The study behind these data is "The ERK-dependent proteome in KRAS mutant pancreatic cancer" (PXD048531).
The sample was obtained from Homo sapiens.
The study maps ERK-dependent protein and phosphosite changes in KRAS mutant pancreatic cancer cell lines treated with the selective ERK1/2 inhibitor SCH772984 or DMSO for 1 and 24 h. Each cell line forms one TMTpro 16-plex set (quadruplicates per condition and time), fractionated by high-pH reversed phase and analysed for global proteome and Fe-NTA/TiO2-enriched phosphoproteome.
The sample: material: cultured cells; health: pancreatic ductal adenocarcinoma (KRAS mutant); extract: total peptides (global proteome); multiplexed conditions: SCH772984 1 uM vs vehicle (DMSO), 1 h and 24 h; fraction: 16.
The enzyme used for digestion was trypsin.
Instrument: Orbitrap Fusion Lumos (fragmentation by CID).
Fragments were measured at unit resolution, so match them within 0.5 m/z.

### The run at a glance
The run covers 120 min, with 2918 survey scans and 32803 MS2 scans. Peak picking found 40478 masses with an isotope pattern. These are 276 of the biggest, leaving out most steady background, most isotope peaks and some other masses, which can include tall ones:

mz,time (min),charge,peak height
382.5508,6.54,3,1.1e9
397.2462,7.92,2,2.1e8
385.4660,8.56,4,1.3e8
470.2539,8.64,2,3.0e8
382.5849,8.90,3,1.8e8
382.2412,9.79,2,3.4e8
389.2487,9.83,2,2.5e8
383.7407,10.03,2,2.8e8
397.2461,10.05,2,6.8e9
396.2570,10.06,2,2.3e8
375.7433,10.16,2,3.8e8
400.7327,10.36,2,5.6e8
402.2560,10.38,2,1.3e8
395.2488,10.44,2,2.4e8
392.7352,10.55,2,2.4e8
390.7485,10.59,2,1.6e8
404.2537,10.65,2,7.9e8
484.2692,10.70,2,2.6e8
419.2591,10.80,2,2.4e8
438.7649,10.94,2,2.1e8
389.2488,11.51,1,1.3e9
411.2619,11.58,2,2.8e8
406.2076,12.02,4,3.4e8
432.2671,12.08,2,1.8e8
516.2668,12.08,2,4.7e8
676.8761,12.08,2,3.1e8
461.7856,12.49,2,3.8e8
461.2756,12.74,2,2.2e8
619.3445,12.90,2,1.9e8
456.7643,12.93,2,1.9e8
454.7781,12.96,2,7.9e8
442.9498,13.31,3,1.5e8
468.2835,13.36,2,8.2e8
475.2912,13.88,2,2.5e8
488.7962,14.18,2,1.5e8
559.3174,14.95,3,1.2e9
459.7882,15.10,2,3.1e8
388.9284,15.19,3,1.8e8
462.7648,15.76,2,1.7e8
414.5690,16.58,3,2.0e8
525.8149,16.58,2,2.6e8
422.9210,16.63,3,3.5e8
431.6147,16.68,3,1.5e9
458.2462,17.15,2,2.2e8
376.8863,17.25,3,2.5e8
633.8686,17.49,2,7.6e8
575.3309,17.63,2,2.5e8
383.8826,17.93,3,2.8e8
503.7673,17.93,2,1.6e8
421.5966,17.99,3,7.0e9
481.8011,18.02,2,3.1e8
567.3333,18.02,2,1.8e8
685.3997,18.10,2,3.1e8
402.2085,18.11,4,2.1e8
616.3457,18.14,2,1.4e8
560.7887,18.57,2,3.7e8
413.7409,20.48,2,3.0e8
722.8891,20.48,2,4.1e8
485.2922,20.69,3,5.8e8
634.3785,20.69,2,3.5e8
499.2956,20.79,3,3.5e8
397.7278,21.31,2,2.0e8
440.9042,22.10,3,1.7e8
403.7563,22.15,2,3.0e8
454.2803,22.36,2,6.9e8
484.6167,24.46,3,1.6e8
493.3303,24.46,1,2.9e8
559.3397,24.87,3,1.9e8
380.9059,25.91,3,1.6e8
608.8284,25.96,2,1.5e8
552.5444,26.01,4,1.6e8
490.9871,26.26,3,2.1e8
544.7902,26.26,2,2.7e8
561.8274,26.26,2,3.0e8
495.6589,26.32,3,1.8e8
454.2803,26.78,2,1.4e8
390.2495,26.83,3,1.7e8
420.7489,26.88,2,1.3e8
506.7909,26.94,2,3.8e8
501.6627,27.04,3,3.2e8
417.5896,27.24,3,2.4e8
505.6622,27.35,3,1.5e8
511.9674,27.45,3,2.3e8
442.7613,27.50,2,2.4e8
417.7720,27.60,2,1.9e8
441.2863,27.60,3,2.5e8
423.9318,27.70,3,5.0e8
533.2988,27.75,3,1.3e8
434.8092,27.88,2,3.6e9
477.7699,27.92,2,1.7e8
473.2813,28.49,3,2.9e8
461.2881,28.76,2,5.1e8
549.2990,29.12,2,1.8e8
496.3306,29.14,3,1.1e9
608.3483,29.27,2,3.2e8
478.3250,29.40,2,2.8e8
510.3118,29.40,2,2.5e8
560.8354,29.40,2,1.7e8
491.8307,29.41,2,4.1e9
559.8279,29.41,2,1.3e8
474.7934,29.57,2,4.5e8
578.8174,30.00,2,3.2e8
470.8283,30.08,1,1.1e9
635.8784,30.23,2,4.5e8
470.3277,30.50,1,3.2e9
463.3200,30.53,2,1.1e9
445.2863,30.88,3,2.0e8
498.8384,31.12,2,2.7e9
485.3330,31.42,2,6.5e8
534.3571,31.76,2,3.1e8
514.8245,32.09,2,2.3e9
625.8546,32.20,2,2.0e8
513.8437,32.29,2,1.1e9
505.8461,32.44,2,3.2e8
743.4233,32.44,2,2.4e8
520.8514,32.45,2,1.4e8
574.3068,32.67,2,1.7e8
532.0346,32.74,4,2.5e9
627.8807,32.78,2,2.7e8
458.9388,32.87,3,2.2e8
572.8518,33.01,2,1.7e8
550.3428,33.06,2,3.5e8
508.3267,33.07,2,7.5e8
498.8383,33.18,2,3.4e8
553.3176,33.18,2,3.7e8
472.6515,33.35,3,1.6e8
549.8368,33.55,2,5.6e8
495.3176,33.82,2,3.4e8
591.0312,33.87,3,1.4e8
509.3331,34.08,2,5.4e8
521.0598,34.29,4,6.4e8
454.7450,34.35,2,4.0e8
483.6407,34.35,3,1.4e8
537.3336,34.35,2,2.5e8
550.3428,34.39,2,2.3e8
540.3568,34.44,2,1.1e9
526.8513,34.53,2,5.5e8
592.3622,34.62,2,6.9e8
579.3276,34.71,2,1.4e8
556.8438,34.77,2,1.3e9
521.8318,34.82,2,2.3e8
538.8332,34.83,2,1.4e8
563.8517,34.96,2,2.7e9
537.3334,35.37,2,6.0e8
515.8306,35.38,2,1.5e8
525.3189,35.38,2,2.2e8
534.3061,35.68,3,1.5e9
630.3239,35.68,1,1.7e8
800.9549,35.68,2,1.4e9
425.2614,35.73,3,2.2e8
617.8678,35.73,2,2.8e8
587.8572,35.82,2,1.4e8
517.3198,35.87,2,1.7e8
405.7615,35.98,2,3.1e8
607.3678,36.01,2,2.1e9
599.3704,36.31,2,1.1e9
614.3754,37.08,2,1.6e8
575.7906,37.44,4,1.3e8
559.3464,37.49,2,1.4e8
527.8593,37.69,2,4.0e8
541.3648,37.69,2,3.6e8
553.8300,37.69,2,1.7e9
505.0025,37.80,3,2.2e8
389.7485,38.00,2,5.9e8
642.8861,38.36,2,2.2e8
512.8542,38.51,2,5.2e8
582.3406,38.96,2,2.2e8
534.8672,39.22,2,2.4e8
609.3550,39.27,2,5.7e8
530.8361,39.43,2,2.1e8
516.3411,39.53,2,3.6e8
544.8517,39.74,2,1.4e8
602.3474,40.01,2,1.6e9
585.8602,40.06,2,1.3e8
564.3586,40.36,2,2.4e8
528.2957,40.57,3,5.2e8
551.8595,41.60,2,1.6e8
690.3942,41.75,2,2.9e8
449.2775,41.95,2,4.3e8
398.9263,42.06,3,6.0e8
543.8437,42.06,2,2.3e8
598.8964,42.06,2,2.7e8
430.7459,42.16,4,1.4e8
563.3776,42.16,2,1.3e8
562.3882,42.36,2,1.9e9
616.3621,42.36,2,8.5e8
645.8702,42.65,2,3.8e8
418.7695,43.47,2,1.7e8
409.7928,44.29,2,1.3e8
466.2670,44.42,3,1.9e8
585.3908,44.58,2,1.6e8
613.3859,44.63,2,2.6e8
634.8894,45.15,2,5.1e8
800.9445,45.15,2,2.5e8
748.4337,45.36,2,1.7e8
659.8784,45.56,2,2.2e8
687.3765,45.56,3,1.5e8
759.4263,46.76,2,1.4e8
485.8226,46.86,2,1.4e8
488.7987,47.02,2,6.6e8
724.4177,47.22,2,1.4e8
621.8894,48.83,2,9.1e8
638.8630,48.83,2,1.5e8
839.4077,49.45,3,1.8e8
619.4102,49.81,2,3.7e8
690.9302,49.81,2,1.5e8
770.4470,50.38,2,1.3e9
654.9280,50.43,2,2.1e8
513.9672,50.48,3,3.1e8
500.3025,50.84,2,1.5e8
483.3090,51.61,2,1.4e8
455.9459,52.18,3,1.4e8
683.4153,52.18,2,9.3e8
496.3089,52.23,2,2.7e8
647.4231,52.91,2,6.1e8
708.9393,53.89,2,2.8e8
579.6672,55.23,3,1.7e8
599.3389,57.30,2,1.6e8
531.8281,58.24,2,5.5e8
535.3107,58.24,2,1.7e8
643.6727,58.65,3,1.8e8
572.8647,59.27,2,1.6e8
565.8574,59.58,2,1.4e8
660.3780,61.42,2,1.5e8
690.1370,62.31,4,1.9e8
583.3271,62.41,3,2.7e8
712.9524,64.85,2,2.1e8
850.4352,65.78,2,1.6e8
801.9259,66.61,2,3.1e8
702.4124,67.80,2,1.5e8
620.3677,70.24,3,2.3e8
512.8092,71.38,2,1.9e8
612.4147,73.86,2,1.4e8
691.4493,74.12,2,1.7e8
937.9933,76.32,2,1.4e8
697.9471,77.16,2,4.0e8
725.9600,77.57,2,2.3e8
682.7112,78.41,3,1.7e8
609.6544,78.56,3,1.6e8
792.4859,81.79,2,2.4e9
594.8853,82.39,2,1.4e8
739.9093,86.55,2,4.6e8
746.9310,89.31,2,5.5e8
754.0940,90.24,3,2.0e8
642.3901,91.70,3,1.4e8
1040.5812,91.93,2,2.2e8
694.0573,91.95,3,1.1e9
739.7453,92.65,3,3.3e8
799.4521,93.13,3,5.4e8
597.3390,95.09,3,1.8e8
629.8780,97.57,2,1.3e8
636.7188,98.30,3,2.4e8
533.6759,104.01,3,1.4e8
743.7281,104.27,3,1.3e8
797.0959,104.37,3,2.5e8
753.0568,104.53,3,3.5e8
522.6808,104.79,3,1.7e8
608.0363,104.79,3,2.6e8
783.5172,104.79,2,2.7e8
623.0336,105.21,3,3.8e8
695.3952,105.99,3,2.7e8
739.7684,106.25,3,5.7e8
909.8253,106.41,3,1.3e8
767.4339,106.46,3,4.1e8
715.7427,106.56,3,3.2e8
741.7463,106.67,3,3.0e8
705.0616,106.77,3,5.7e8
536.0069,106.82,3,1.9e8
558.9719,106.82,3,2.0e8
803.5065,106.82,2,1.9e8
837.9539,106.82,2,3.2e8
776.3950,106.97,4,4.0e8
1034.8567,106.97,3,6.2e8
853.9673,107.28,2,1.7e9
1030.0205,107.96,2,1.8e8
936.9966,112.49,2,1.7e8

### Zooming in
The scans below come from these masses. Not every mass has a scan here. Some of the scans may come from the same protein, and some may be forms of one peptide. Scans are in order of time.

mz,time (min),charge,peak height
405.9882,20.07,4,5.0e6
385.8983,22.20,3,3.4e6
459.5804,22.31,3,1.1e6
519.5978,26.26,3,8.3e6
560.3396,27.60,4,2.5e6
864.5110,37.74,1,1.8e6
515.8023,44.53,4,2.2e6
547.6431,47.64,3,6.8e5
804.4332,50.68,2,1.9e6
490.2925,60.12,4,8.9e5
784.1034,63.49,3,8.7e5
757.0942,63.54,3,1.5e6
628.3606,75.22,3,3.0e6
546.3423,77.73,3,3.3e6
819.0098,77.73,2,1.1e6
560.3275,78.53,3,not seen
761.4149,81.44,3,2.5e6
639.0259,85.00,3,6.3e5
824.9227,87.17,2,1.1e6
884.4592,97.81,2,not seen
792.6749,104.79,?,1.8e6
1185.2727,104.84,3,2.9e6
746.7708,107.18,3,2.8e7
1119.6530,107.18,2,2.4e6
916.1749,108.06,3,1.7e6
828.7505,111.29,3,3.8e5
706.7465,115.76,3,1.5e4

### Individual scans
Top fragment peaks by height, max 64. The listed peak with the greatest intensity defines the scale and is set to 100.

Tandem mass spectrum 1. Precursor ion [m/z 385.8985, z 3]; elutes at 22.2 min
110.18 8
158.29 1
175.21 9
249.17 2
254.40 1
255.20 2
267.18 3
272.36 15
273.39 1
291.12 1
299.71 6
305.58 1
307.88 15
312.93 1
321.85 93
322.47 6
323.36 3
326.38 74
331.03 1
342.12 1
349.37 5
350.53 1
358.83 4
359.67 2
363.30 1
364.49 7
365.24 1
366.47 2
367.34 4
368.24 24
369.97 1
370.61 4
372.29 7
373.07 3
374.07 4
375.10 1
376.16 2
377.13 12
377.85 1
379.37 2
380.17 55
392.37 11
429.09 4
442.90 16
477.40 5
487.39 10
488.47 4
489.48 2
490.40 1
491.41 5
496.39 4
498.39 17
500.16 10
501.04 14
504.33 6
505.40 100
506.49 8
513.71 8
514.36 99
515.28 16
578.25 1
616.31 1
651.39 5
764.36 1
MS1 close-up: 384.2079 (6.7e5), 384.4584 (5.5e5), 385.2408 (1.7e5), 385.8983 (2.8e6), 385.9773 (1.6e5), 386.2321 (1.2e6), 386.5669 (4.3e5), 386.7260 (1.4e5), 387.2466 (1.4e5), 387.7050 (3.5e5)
Labelled peaks: 175.21 y1 +R; 272.36 y2 +P; 514.36 y4 +EI; 651.39 y5 +H; 326.38 y5^2; 392.37 b1 +[TMTpro]-S; 505.40 b2 +I; 321.85 b3^2 +H; 442.90 b5^2 +EI; 491.41 b6^2 +P; 367.34 y3-18; 368.24 y3-17; 496.39 y4-18; 487.39 b2-18; 477.40 a2; 380.17 prec-18^3; 110.18 immonium H; 488.47 b2-18 M+1; 506.49 b2 M+1; 515.28 y4 M+1
Leading candidate: [TMTpro]-SIHEIPR (firm)

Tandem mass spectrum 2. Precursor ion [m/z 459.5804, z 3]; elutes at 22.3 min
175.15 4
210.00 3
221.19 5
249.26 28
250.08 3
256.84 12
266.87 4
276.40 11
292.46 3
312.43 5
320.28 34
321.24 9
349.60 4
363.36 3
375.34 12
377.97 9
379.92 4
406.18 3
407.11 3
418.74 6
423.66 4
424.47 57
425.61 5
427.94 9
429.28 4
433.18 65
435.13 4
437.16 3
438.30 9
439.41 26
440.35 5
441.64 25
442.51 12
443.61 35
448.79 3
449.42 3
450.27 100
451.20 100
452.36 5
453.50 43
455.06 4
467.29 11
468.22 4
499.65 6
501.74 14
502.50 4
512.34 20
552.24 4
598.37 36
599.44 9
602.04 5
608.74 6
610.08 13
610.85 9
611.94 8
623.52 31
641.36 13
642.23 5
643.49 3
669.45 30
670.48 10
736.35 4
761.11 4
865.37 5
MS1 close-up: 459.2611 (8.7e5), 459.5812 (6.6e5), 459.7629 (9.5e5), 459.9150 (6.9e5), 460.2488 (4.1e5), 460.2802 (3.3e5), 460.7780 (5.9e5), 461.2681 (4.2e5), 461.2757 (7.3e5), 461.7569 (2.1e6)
Labelled peaks: 175.15 y1 +R; 276.40 y2 +T; 375.34 y3 +V; 512.34 y4 +H; 256.84 y4^2; 641.36 y5 +E; 377.97 y6^2 +L; 552.24 b2 +[TMTpro]-SC[Carbamidomethyl]; 623.52 b3 +A; 736.35 b4 +L; 433.18 b5^2 +E; 501.74 b6^2 +H; 602.04 b8^2 +VT; 424.47 b5-18^2; 642.23 y5 M+1
Leading candidate: [TMTpro]-SC[Carbamidomethyl]ALEHVTR (firm)

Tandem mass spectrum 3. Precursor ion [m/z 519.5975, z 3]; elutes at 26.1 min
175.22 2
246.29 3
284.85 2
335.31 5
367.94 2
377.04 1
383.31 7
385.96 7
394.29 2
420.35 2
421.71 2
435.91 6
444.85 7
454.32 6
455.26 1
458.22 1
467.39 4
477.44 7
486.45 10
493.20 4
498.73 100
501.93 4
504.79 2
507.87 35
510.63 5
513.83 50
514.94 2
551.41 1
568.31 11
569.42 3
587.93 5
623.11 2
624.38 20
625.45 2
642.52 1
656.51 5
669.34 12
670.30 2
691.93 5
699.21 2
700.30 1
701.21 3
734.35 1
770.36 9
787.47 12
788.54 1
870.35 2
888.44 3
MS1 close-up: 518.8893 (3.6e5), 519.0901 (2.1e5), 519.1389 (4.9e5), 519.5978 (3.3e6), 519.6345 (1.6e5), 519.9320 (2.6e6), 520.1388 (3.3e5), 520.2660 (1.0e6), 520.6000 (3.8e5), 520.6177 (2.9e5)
Labelled peaks: 246.29 y2 +AR; 383.31 y3 +H; 454.32 y4 +A; 568.31 y5 +N; 669.34 y6 +T; 335.31 y6^2; 770.36 y7 +T; 385.96 y7^2; 467.39 y8^2 +Y; 420.35 b1 +[TMTpro]-N[Deamidated]; 477.44 b2 +G; 624.38 b3 +F; 787.47 b4 +Y; 888.44 b5 +T; 444.85 b5^2; 587.93 b8^2 +TNA; 656.51 b9^2 +H; 691.93 b10^2 +A; 435.91 b5-18^2; 486.45 b6-18^2; 513.83 prec-18^3; 455.26 y4 M+1; 625.45 b3 M+1; 670.30 y6 M+1; 788.54 b4 M+1
Leading candidate: [TMTpro]-N[Deamidated]GFYTTNAHAR (firm)

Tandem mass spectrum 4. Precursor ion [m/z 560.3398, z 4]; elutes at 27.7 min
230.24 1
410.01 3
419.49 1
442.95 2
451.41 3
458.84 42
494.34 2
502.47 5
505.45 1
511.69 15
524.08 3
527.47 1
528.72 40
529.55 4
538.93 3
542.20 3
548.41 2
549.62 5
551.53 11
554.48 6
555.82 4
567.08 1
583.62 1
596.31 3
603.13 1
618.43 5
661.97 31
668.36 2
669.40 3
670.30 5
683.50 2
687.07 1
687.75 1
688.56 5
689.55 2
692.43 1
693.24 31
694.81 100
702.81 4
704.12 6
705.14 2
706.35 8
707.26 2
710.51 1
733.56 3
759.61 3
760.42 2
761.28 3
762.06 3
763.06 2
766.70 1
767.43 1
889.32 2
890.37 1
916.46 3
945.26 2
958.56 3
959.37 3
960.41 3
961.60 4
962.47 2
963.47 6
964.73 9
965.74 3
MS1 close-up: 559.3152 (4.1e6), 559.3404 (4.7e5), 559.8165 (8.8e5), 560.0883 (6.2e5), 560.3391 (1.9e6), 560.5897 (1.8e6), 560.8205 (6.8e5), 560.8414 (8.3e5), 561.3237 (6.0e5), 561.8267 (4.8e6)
Labelled peaks: 451.41 y1 +K[TMTpro]; 706.35 y4 +PSA; 618.43 y6^2 +PK[TMTpro]; 661.97 y7^2 +S; 916.46 b6; 458.84 b6^2; 502.47 b7^2 +S; 511.69 b9^3 +PK[TMTpro]; 707.26 y4 M+1
Leading candidate: [TMTpro]-RPATADSPK[TMTpro]PSAK[TMTpro] (good)

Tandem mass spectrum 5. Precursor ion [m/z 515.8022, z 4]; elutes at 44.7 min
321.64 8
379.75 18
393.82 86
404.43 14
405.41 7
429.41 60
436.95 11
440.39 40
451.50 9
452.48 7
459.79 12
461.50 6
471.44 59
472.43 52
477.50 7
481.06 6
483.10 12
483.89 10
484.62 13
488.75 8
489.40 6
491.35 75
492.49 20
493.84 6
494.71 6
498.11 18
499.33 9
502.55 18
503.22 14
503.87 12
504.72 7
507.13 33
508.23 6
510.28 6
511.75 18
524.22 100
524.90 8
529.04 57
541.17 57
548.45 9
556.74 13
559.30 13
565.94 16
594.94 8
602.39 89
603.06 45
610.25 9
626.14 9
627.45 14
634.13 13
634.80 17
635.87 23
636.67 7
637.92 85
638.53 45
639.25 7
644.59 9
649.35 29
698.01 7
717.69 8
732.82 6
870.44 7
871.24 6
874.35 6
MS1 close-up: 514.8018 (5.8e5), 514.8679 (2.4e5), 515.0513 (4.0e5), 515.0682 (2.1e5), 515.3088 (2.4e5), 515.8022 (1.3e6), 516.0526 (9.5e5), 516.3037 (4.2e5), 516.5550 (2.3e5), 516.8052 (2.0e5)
Labelled peaks: 440.39 y4; 436.95 y5^2 +K[TMTpro]; 529.04 y7^2 +LA; 602.39 y8^2 +F; 637.92 y9^2 +A; 471.44 y10^3 +H; 524.22 y12^3 +TG; 491.35 b2 +[TMTpro]-AD; 649.35 b4 +TG; 393.82 b5^2 +H; 429.41 b6^2 +A; 503.22 b7^2 +F; 559.30 b8^2 +L; 594.94 b9^2 +A; 541.17 b10^3 +K[TMTpro]; 492.49 b2 M+1
Leading candidate: [TMTpro]-ADTGHAFLAK[TMTpro]PPAR (firm)

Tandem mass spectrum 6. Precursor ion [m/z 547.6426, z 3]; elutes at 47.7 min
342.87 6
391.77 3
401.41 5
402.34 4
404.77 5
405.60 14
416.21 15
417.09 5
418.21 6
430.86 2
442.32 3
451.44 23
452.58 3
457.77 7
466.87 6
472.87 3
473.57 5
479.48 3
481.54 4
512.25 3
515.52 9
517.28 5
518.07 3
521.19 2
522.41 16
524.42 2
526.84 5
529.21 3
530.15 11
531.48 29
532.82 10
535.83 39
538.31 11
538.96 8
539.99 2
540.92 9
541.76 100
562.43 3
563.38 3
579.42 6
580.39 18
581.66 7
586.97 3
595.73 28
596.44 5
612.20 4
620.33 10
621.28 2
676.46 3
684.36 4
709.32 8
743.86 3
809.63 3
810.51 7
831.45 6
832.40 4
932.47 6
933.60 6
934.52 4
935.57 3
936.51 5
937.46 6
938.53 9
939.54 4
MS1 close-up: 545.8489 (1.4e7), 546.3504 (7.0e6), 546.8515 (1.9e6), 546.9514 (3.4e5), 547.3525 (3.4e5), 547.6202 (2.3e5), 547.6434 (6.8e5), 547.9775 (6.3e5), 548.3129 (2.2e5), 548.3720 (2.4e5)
Labelled peaks: 451.44 y1 +K[TMTpro]; 580.39 y2 +E; 810.51 y4 +TE; 405.60 y4^2; 442.32 b1 +[TMTpro]-H; 684.36 b3 +LE; 831.45 b4 +F; 416.21 b4^2; 932.47 b5 +T; 531.48 b6^2 +E; 595.73 b7^2 +E; 538.31 b2-17; 522.41 b6-18^2; 541.76 prec-18^3; 452.58 y1 M+1; 832.40 b4 M+1
Leading candidate: [TMTpro]-HLEFTEEK[TMTpro] (firm)

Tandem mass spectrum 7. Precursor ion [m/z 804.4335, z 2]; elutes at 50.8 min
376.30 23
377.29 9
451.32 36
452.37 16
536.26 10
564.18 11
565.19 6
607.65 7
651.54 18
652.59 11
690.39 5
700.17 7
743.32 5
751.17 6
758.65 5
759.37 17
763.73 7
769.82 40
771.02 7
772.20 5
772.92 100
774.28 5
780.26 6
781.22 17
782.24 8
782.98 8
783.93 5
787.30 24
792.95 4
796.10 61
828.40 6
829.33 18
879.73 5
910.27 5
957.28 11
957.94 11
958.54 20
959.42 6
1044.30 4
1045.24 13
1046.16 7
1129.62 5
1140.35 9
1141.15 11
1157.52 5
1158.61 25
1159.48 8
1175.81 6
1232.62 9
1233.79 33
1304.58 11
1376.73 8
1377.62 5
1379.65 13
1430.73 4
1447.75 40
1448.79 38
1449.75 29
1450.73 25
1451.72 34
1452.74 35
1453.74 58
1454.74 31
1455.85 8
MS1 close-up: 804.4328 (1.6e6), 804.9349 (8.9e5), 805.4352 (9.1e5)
Labelled peaks: 451.32 y1 +K[TMTpro]; 564.18 y2 +L; 651.54 y3 +S; 1232.62 y7; 376.30 b1 +[TMTpro]-A; 536.26 b2 +C[Carbamidomethyl]; 828.40 b4 +YE; 957.28 b5 +E; 1044.30 b6 +S; 1157.52 b7 +L; 1129.62 a7
Leading candidate: [TMTpro]-AC[Carbamidomethyl]YEESLK[TMTpro] (firm)

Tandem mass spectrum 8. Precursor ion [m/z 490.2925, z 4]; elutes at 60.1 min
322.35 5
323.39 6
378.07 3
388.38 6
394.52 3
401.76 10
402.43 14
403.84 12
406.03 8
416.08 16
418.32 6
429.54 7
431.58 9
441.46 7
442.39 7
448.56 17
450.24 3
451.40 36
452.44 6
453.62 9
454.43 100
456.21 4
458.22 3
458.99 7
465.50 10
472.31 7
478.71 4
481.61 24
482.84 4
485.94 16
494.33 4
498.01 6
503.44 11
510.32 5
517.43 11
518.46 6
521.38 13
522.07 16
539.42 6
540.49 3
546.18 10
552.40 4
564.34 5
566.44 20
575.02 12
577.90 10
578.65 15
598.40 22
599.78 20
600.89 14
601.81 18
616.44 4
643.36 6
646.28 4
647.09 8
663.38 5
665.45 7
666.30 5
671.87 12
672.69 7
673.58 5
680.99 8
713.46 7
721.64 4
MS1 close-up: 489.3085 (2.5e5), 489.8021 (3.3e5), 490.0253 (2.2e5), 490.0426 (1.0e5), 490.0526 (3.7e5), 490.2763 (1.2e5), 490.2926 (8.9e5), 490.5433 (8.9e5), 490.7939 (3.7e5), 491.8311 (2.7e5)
Labelled peaks: 451.40 y1 +K[TMTpro]; 598.40 y2 +F; 713.46 y3 +D; 575.02 y7^2; 418.32 b1 +[TMTpro]-I; 517.43 b2 +V; 616.44 b3 +V; 406.03 b5^2 +GH; 454.43 b10^3; 671.87 y9^2 or b10-18^2; 485.94 prec-18^4; 452.44 y1 M+1
Leading candidate: [TMTpro]-IVVGHAIHNDFK[TMTpro] (firm)

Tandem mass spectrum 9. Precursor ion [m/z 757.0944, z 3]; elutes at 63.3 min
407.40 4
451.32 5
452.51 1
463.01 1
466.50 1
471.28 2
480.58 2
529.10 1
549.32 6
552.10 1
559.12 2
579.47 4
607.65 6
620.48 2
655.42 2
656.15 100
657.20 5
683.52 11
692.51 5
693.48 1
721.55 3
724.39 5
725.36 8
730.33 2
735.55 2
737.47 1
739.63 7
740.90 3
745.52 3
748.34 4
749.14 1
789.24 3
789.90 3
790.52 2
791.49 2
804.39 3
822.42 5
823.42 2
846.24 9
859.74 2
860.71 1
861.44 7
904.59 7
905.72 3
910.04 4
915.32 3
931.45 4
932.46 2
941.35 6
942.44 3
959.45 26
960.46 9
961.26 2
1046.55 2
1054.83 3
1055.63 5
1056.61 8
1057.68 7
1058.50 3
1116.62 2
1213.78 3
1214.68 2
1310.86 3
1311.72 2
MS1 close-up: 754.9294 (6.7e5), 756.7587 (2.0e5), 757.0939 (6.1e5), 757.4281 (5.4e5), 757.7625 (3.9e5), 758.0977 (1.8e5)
Labelled peaks: 451.32 y1 +K[TMTpro]; 579.47 y2 +Q; 692.51 y3 +L; 791.49 y4 +V; 904.59 y5 +L; 1213.78 y8 +PPD; 1310.86 y9 +P; 656.15 y9^2; 724.39 y10^2 +H; 549.32 b2 +[TMTpro]-ED; 822.42 b5 +ATT; 959.45 b6 +H; 1056.61 b7 +P; 683.52 b10^2 +PPD; 846.24 b13^2 +LVL; 804.39 b5-18; 931.45 a6; 452.51 y1 M+1; 693.48 y3 M+1; 823.42 b5 M+1; 905.72 y5 M+1; 960.46 b6 M+1; 1214.68 y8 M+1; 1311.72 y9 M+1
Leading candidate: [TMTpro]-EDATTHPPPDLVLQK[TMTpro] (firm)

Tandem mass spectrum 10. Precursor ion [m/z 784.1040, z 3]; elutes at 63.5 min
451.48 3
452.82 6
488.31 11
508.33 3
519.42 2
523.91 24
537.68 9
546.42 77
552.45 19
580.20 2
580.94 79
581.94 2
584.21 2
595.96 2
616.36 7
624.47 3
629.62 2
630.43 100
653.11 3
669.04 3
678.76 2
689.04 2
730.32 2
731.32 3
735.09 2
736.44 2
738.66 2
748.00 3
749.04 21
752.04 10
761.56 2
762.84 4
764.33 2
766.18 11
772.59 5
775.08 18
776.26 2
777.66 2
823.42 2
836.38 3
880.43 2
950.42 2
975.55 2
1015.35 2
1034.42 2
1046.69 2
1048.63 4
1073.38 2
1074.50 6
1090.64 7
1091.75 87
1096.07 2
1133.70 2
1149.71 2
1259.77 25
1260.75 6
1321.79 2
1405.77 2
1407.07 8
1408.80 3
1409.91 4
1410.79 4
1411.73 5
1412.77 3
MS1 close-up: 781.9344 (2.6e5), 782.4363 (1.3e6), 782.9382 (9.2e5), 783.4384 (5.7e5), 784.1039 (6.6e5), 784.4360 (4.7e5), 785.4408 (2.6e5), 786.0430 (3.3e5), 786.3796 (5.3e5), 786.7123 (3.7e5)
Labelled peaks: 451.48 y1 +K[TMTpro]; 508.33 y2 +G; 736.44 y4 +NN; 880.43 y6 +GS; 1091.75 y9 +PGG; 546.42 y9^2; 624.47 y11^2 +GV; 653.11 y12^2 +G; 488.31 b7^2; 1046.69 b8 +A; 523.91 b8^2; 552.45 b9^2 +G; 580.94 b10^2 +G; 1259.77 b11 +V; 630.43 b11^2; 764.33 b15^2; 1074.50 y9-17; 1260.75 b11 M+1
Leading candidate: [TMTpro]-TSIVQAAAGGVPGGGSNNGK[TMTpro] (firm)

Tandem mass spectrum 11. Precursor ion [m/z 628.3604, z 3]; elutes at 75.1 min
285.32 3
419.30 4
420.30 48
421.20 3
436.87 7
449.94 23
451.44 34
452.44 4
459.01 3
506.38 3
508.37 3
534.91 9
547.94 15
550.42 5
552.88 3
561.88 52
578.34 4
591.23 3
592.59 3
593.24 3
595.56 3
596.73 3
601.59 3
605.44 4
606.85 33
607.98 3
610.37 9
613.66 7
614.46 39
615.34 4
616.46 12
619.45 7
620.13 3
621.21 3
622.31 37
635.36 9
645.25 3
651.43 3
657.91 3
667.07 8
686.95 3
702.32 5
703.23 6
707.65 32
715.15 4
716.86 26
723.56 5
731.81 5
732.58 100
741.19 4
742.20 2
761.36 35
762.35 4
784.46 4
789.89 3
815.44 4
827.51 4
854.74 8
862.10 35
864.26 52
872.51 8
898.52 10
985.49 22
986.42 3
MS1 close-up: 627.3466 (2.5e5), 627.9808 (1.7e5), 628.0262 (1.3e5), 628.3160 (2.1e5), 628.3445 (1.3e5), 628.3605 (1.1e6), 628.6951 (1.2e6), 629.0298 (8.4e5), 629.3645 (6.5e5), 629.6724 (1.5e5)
Labelled peaks: 451.44 y1 +K[TMTpro]; 614.46 y2 +Y; 761.36 y3 +F; 898.52 y4 +H; 449.94 y4^2; 506.38 y5^2 +L; 534.91 y6^2 +G; 620.13 y8^2 +GL; 732.58 y10^2 +PQ; 420.30 b1 +[TMTpro]-D; 645.25 b3 +PQ; 702.32 b4 +G; 815.44 b5 +L; 872.51 b6 +G; 985.49 b7 +L; 561.88 b8^2 +H; 635.36 b9^2 +F; 716.86 b10^2 +Y; 622.31 prec-18^3; 421.20 b1 M+1; 452.44 y1 M+1; 615.34 y2 M+1; 762.35 y3 M+1; 986.42 b7 M+1
Leading candidate: [TMTpro]-DPQGLGLHFYK[TMTpro] (firm)

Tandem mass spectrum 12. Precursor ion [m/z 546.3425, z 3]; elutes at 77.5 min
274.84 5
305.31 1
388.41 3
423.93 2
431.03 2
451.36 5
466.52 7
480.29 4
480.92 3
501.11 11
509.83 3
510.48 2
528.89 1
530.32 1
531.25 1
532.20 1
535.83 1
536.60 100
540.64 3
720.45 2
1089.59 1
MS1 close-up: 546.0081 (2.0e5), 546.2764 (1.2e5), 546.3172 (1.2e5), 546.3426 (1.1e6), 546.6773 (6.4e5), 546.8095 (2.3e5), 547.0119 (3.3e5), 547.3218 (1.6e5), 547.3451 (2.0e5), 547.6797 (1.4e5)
Labelled peaks: 451.36 y1 +K[TMTpro]; 274.84 y2^2 +P; 466.52 b6^2; 509.83 b7^2 +S; 1089.59 b8 +A; 536.60 b8-18^2; 501.11 b7-18^2 or b2-18; 540.64 prec-18^3
Leading candidate: [TMTpro]-LTEIVASAPK[TMTpro] (tentative)

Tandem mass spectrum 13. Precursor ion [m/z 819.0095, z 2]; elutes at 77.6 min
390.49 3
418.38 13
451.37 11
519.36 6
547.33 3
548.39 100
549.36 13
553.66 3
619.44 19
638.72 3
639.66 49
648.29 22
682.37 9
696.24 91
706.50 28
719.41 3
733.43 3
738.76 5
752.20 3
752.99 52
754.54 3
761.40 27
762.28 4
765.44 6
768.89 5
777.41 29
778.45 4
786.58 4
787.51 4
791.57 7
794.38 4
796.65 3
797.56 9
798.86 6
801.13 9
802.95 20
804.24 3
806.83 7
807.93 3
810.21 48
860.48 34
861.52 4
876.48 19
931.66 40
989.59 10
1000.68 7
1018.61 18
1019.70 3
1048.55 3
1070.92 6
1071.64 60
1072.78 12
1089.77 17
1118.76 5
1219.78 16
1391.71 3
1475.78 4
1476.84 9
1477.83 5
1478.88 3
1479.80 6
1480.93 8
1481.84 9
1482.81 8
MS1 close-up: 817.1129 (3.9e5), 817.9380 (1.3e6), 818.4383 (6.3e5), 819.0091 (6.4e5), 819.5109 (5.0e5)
Labelled peaks: 451.37 y1 +K[TMTpro]; 548.39 y2 +P; 619.44 y3 +A; 706.50 y4 +S; 777.41 y5 +A; 876.48 y6 +V; 989.59 y7 +I; 1118.76 y8 +E; 1219.78 y9 +T; 418.38 b1 +[TMTpro]-L; 519.36 b2 +T; 648.29 b3 +E; 761.40 b4 +I; 860.48 b5 +V; 931.66 b6 +A; 1018.61 b7 +S; 1089.77 b8 +A; 1000.68 b7-18; 1071.64 b8-18; 390.49 a1; 733.43 a4; 810.21 prec-18^2; 549.36 y2 M+1; 762.28 b4 M+1; 778.45 y5 M+1; 861.52 b5 M+1; 1019.70 b7 M+1; 1072.78 b8-18 M+1
Leading candidate: [TMTpro]-LTEIVASAPK[TMTpro] (firm)

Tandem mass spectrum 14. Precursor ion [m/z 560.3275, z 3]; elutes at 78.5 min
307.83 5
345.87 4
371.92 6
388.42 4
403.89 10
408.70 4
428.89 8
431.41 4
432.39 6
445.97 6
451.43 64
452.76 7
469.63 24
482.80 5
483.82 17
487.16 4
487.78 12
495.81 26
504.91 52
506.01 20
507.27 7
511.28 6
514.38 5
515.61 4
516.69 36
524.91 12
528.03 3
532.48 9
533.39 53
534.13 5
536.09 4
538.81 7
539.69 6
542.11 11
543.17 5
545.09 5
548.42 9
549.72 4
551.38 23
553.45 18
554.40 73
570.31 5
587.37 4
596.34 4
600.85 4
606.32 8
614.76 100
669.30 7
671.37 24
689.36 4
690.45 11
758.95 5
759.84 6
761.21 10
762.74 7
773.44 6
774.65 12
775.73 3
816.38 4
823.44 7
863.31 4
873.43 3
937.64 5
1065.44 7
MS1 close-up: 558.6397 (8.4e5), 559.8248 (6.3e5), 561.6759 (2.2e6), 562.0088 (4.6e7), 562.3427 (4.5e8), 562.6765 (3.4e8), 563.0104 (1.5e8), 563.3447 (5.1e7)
Labelled peaks: 451.43 y1 +K[TMTpro]; 671.37 y3 +GY; 371.92 y4^2 +A; 428.89 y5^2 +N; 542.11 y7^2 +LL; 823.44 b4; 937.64 b5 +N; 469.63 b5^2; 504.91 b6^2 +A; 533.39 b7^2 +G; 495.81 b6-18^2; 614.76 b8^2 or y2; 554.40 prec-18^3
Leading candidate: [TMTpro]-YELLNAGYK[TMTpro] (firm)

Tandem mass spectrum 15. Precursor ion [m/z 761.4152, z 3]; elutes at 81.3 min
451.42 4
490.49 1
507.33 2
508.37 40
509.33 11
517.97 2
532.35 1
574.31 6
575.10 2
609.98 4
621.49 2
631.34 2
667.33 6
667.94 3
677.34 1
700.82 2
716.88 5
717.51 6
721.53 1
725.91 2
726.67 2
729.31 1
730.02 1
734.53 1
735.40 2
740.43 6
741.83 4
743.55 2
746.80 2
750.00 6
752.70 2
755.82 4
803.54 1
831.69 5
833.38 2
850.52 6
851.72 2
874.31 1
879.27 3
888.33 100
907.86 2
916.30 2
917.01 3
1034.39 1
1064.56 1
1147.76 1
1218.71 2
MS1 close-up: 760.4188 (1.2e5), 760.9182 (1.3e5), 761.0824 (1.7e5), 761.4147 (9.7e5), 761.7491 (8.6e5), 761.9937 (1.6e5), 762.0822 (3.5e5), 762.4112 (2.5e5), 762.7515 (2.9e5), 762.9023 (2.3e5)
Labelled peaks: 451.42 y1 +K[TMTpro]; 508.37 y2 +G; 621.49 y3 +I; 735.40 y4 +N; 850.52 y5 +N[Deamidated]; 574.31 b7^2; 609.98 b8^2 +A; 667.33 b9^2 +D; 716.88 b10^2 +V; 831.69 b12^2 +N[Deamidated]N; 888.33 b13^2 +I; 509.33 y2 M+1
Leading candidate: [TMTpro]-QVVDC[Carbamidomethyl]QLADVN[Deamidated]NIGK[TMTpro] (good)

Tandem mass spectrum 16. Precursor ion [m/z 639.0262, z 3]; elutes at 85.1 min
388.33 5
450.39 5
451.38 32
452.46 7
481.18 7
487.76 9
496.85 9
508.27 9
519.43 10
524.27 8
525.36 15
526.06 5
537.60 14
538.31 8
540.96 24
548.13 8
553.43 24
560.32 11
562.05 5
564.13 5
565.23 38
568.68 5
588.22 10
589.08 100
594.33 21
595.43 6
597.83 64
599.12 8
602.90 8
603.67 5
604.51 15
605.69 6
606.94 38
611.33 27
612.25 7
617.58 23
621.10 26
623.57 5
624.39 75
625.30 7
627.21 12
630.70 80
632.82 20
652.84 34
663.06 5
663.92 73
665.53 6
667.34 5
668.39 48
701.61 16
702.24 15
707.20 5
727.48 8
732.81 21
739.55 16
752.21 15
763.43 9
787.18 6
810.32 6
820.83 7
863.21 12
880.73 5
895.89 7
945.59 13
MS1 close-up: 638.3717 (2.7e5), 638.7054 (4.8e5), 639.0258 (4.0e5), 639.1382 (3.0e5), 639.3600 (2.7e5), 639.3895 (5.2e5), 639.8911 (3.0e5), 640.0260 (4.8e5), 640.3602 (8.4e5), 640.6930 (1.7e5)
Labelled peaks: 451.38 y1 +K[TMTpro]; 611.33 y2 +C[Carbamidomethyl]; 668.39 y3 +G; 739.55 y4 +A; 496.85 b6^2; 589.08 b8^2 +LA; 624.39 b9^2 +A; 652.84 b10^2 +G; 732.81 b11^2 +C[Carbamidomethyl]; 594.33 y2-17; 487.76 b6-18^2; 553.43 b7^2 or y8-18^2; 452.46 y1 M+1; 595.43 y2-17 M+1; 612.25 y2 M+1
Leading candidate: [TMTpro]-MLQDTVLAAGC[Carbamidomethyl]K[TMTpro] (good)

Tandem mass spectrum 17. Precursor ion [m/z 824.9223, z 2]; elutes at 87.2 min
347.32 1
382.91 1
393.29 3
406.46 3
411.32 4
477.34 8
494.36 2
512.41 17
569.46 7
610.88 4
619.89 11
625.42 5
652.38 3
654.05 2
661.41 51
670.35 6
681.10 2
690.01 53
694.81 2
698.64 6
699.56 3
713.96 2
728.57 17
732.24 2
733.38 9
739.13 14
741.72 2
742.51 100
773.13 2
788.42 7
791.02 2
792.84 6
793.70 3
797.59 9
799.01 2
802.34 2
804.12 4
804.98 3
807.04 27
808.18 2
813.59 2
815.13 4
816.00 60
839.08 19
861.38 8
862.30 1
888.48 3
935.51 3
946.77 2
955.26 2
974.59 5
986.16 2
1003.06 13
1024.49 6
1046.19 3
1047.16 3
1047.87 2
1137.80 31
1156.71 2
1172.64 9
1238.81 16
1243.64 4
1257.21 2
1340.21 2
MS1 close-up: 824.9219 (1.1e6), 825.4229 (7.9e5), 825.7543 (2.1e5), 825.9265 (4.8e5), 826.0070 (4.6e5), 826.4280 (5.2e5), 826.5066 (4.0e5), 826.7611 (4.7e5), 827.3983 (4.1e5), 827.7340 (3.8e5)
Labelled peaks: 411.32 y4; 512.41 y5 +T; 625.42 y6 +L; 788.42 y7 +Y; 974.59 y9 +GE; 1172.64 y11 +PT; 1243.64 y12 +A; 406.46 b1 +[TMTpro]-T; 477.34 b2 +A; 861.38 b6; 1024.49 b7 +Y; 1137.80 b8 +L; 1238.81 b9 +T; 393.29 y4-18; 494.36 y5-18; 816.00 prec-18^2; 862.30 b6 M+1
Leading candidate: [TMTpro]-TAPTGEYLTTGSF (firm)

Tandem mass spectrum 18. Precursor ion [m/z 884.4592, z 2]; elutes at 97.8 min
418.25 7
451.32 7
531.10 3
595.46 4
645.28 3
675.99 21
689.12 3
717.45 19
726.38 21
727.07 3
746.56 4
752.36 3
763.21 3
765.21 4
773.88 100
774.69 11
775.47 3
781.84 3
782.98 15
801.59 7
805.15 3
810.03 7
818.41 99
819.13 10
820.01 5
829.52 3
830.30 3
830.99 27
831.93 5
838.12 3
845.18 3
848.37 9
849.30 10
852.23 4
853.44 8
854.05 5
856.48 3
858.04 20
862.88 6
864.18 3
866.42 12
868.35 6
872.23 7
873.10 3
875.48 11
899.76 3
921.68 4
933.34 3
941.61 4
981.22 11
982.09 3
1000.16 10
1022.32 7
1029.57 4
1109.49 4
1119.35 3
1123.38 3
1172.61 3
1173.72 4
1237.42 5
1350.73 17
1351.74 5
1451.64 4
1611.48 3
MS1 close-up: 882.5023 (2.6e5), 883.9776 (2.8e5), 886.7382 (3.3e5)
Labelled peaks: 418.25 y4; 645.28 y6 +NI; 1350.73 b9; 1451.64 b10 +T; 875.48 prec-18^2; 1351.74 b9 M+1
Leading candidate: [TMTpro]-SELEC[Carbamidomethyl]VTNITLAN (good)

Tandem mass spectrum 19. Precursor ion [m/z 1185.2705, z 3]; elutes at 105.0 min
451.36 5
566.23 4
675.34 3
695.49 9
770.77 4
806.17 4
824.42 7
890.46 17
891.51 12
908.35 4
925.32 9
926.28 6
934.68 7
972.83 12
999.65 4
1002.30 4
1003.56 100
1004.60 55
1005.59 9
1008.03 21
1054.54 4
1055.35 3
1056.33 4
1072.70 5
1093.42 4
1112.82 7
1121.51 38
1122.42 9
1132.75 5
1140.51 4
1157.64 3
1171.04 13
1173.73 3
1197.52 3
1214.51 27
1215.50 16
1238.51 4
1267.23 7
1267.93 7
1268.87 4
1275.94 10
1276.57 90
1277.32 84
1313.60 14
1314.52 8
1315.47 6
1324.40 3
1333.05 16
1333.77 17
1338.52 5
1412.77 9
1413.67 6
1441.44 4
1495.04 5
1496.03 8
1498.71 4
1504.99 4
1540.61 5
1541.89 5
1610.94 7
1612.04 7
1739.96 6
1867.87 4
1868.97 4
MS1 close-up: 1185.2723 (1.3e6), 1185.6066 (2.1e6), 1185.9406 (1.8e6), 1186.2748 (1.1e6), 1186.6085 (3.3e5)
Labelled peaks: 451.36 y1 +K[TMTpro]; 566.23 y2 +D; 695.49 y3 +E; 824.42 y4 +E; 1054.54 y6 +ET; 1214.51 y7 +C[Carbamidomethyl]; 1313.60 y8 +V; 1412.77 y9 +V; 1540.61 y10 +Q; 770.77 y10^2; 972.83 y13^2 +QQF; 1276.57 y19^2; 1333.05 y20^2 +L; 1504.99 y23^2 +ESQ; 675.34 b3 +[TMTpro]-LQE; 890.46 b5 +SQ; 1003.56 b6 +L; 1157.64 b8 +PG; 1610.94 b12; 806.17 b12^2; 1008.03 b15^2 +QQF; 1121.51 b17^2 +QV; 1171.04 b18^2 +V; 1197.52 y7-17; 1267.23 y19-18^2; 1140.51 b8-17; 925.32 y5 or b14-18^2; 1004.60 b6 M+1; 1215.50 y7 M+1; 1314.52 y8 M+1; 1413.67 y9 M+1; 1612.04 b12 M+1
Leading candidate: [TMTpro]-LQESQLPGPDQLQQFQVVC[Carbamidomethyl]ETEEDK[TMTpro] (firm)

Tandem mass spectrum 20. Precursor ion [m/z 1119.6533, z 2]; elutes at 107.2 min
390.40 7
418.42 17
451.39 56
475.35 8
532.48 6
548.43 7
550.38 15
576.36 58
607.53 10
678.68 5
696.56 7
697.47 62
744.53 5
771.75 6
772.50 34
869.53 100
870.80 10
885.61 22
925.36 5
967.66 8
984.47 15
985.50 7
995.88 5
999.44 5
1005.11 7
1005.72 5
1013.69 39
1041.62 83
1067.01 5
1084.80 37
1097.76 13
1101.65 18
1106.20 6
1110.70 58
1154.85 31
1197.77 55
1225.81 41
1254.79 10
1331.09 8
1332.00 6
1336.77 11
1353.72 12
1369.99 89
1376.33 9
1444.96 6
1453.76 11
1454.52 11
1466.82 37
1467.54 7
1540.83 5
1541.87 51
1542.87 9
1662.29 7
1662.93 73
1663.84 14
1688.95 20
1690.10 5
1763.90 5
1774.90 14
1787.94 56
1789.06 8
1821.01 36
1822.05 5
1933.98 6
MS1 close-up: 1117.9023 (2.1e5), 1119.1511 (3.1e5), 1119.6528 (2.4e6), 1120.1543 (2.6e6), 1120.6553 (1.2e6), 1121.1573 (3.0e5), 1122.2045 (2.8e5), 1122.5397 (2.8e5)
Labelled peaks: 451.39 y1 +K[TMTpro]; 550.38 y2 +V; 697.47 y3 +F; 869.53 y5 +GD; 984.47 y6 +D; 1041.62 y7 +G; 1154.85 y8 +L; 1225.81 y9 +A; 1353.72 y10 +Q; 1466.82 y11 +L; 1662.93 y13 +PV; 1763.90 y14 +T; 1821.01 y15 +G; 418.42 b1 +[TMTpro]-L; 475.35 b2 +G; 576.36 b3 +T; 772.50 b5 +PV; 885.61 b6 +L; 1013.69 b7 +Q; 1084.80 b8 +A; 1197.77 b9 +L; 1254.79 b10 +G; 1369.99 b11 +D; 1541.87 b13 +GD; 1688.95 b14 +F; 1787.94 b15 +V; 532.48 y2-18; 1336.77 y10-17; 390.40 a1; 548.43 a3; 744.53 a5; 1110.70 prec-18^2; 985.50 y6 M+1; 1542.87 b13 M+1; 1663.84 y13 M+1; 1690.10 b14 M+1; 1789.06 b15 M+1; 1822.05 y15 M+1
Leading candidate: [TMTpro]-LGTPVLQALGDGDFVK[TMTpro] (firm)

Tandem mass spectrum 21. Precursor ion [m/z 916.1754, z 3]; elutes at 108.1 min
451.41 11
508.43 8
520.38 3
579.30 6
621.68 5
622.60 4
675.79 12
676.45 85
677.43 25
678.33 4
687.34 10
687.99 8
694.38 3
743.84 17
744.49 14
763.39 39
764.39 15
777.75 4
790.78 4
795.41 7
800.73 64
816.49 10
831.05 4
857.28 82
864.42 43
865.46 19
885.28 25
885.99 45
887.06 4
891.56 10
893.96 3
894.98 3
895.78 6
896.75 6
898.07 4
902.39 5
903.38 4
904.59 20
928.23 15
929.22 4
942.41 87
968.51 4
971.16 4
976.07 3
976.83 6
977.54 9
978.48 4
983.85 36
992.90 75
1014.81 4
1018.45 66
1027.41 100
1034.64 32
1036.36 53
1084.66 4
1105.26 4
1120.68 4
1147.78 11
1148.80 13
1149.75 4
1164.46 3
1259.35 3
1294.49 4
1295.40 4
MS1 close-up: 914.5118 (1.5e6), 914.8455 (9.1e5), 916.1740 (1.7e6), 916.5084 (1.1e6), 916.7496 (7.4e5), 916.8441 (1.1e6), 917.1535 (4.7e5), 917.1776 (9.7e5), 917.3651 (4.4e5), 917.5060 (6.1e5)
Labelled peaks: 451.41 y1 +K[TMTpro]; 508.43 y2 +G; 579.30 y3 +A; 676.45 y4 +P; 763.39 y5 +S; 864.42 y6 +T; 977.54 y7 +I; 1034.64 y8 +G; 1147.78 y9 +L; 1164.46 y19^2; 743.84 b10^2; 800.73 b11^2 +I; 857.28 b12^2 +L; 942.41 b14^2 +GI; 992.90 b15^2 +T; 1036.36 b16^2 +S; 1084.66 b17^2 +P; 1148.80 b19^2 +AG; 687.34 b9^2 or y11^2; 677.43 y4 M+1; 764.39 y5 M+1; 865.46 y6 M+1; 978.48 y7 M+1
Leading candidate: [TMTpro]-DEGWLAEHMLILGITSPAGK[TMTpro] (firm)

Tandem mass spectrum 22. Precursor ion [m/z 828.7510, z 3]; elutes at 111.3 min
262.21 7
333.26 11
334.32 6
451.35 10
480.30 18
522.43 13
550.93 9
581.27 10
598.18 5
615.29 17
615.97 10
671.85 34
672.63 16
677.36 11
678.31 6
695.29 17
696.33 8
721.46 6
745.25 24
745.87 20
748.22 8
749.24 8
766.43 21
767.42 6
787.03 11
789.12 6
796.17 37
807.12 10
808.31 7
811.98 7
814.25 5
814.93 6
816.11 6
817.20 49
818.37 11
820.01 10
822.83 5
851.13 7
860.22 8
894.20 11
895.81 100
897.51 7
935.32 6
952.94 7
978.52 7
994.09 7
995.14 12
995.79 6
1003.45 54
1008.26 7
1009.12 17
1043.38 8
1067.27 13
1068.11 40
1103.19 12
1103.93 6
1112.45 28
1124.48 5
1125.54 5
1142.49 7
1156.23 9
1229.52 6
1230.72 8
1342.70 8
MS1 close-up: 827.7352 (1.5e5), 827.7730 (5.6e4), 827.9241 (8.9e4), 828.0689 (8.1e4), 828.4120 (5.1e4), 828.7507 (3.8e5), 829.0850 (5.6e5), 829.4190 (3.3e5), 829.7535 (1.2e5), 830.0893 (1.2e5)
Labelled peaks: 262.21 y2 +SR; 333.26 y3 +A; 480.30 y4 +F; 581.27 y5 +T; 695.29 y6 +N; 766.43 y7 +A; 894.20 y8 +Q; 1142.49 y10 +FT; 721.46 y13^2 +GEL; 1009.12 y18^2; 1043.38 b6; 550.93 b7^2 +G; 1229.52 b8 +E; 615.29 b8^2; 1342.70 b9 +L; 671.85 b9^2; 745.25 b10^2 +F; 796.17 b11^2 +T; 860.22 b12^2 +Q; 895.81 b13^2 +A; 1003.45 b15^2 +NT; 1112.45 b17^2 +FA; 677.36 y6-18; 749.24 y7-17; 978.52 y9-17; 1125.54 y10-17; 787.03 b11-18^2; 994.09 b15-18^2; 1103.19 b17-18^2; 822.83 prec-18^3; 696.33 y6 M+1; 767.42 y7 M+1
Leading candidate: [TMTpro]-YAEDIFGELFTQANTFASR (firm)

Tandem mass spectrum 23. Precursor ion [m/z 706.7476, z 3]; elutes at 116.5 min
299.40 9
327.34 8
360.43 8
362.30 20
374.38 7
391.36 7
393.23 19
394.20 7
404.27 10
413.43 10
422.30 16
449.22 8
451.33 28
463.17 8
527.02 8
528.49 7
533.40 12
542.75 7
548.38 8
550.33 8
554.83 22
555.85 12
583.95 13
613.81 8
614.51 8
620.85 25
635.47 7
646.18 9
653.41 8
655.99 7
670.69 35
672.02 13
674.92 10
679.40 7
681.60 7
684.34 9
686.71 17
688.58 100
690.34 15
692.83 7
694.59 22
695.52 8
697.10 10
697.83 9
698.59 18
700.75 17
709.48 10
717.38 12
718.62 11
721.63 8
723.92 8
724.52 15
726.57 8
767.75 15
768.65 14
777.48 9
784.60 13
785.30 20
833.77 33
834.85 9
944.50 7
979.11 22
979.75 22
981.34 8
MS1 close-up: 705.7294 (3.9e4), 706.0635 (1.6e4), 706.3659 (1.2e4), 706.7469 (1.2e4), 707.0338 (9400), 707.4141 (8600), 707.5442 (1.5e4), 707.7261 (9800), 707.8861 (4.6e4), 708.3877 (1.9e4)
Labelled peaks: no assignments
Leading candidate: no confident match

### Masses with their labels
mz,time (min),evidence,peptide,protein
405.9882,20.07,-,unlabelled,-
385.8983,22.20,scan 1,[TMTpro]-SIHEIPR,NCOR2 (or a close relative)
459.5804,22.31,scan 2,[TMTpro]-SC[Carbamidomethyl]ALEHVTR,PLEKHO2
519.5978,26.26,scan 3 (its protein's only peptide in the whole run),[TMTpro]-N[Deamidated]GFYTTNAHAR,GALNS (rests on one peptide)
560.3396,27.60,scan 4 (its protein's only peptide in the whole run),[TMTpro]-RPATADSPK[TMTpro]PSAK[TMTpro],MLLT1 (rests on one peptide)
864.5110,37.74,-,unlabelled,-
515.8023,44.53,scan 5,[TMTpro]-ADTGHAFLAK[TMTpro]PPAR,NCOR2
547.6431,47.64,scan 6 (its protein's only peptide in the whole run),[TMTpro]-HLEFTEEK[TMTpro],N4BP2 (rests on one peptide)
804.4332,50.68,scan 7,[TMTpro]-AC[Carbamidomethyl]YEESLK[TMTpro],NCOR2
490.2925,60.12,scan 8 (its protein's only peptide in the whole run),[TMTpro]-IVVGHAIHNDFK[TMTpro],ISG20L2 (rests on one peptide)
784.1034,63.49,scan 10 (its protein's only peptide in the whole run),[TMTpro]-TSIVQAAAGGVPGGGSNNGK[TMTpro],PDLIM7 (rests on one peptide)
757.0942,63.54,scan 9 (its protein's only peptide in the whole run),[TMTpro]-EDATTHPPPDLVLQK[TMTpro],UNC13B (rests on one peptide)
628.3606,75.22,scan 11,[TMTpro]-DPQGLGLHFYK[TMTpro],NUP155
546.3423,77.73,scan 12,[TMTpro]-LTEIVASAPK[TMTpro] (uncertain),"NEMF, if the peptide is right"
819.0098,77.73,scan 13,[TMTpro]-LTEIVASAPK[TMTpro],NEMF
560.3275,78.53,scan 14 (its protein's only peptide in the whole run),[TMTpro]-YELLNAGYK[TMTpro],POLR3A (rests on one peptide)
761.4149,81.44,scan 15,[TMTpro]-QVVDC[Carbamidomethyl]QLADVN[Deamidated]NIGK[TMTpro],LAP3
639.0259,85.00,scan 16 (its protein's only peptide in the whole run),[TMTpro]-MLQDTVLAAGC[Carbamidomethyl]K[TMTpro],POLR3E (rests on one peptide)
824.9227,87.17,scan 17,[TMTpro]-TAPTGEYLTTGSF,NEMF
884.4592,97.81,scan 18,[TMTpro]-SELEC[Carbamidomethyl]VTNITLAN,WASF2
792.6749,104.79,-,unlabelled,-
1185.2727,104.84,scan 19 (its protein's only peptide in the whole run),[TMTpro]-LQESQLPGPDQLQQFQVVC[Carbamidomethyl]ETEEDK[TMTpro],DDX56 (rests on one peptide)
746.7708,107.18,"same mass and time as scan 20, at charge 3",[TMTpro]-LGTPVLQALGDGDFVK[TMTpro],PCK2
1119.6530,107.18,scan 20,[TMTpro]-LGTPVLQALGDGDFVK[TMTpro],PCK2
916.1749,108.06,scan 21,[TMTpro]-DEGWLAEHMLILGITSPAGK[TMTpro],PCK2
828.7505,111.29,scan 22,[TMTpro]-YAEDIFGELFTQANTFASR,WASF2
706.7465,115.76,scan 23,unlabelled,-

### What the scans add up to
- Scans 1, 5 and 7: 3 peptides of Nuclear receptor corepressor 2 (NCOR2, Q9Y618). These scans cover residues 1424-1430, 1502-1509 and 1950-1963 of its 2514 residues. 1 of the peptides could also come from a close relative.
- Scans 13 and 17: 2 peptides of Ribosome quality control complex subunit NEMF (NEMF, O60524). These scans cover residues 170-179 and 623-635 of its 1076 residues. Scan 12 may belong here too.
- Scans 18 and 22: 2 peptides of Actin-binding protein WASF2 (WASF2, Q9Y6W5). These scans cover residues 23-35 and 46-64 of its 498 residues.
- Scans 20 and 21: 2 peptides of Phosphoenolpyruvate carboxykinase [GTP], mitochondrial (PCK2, Q16822). These scans cover residues 194-209 and 275-294 of its 640 residues.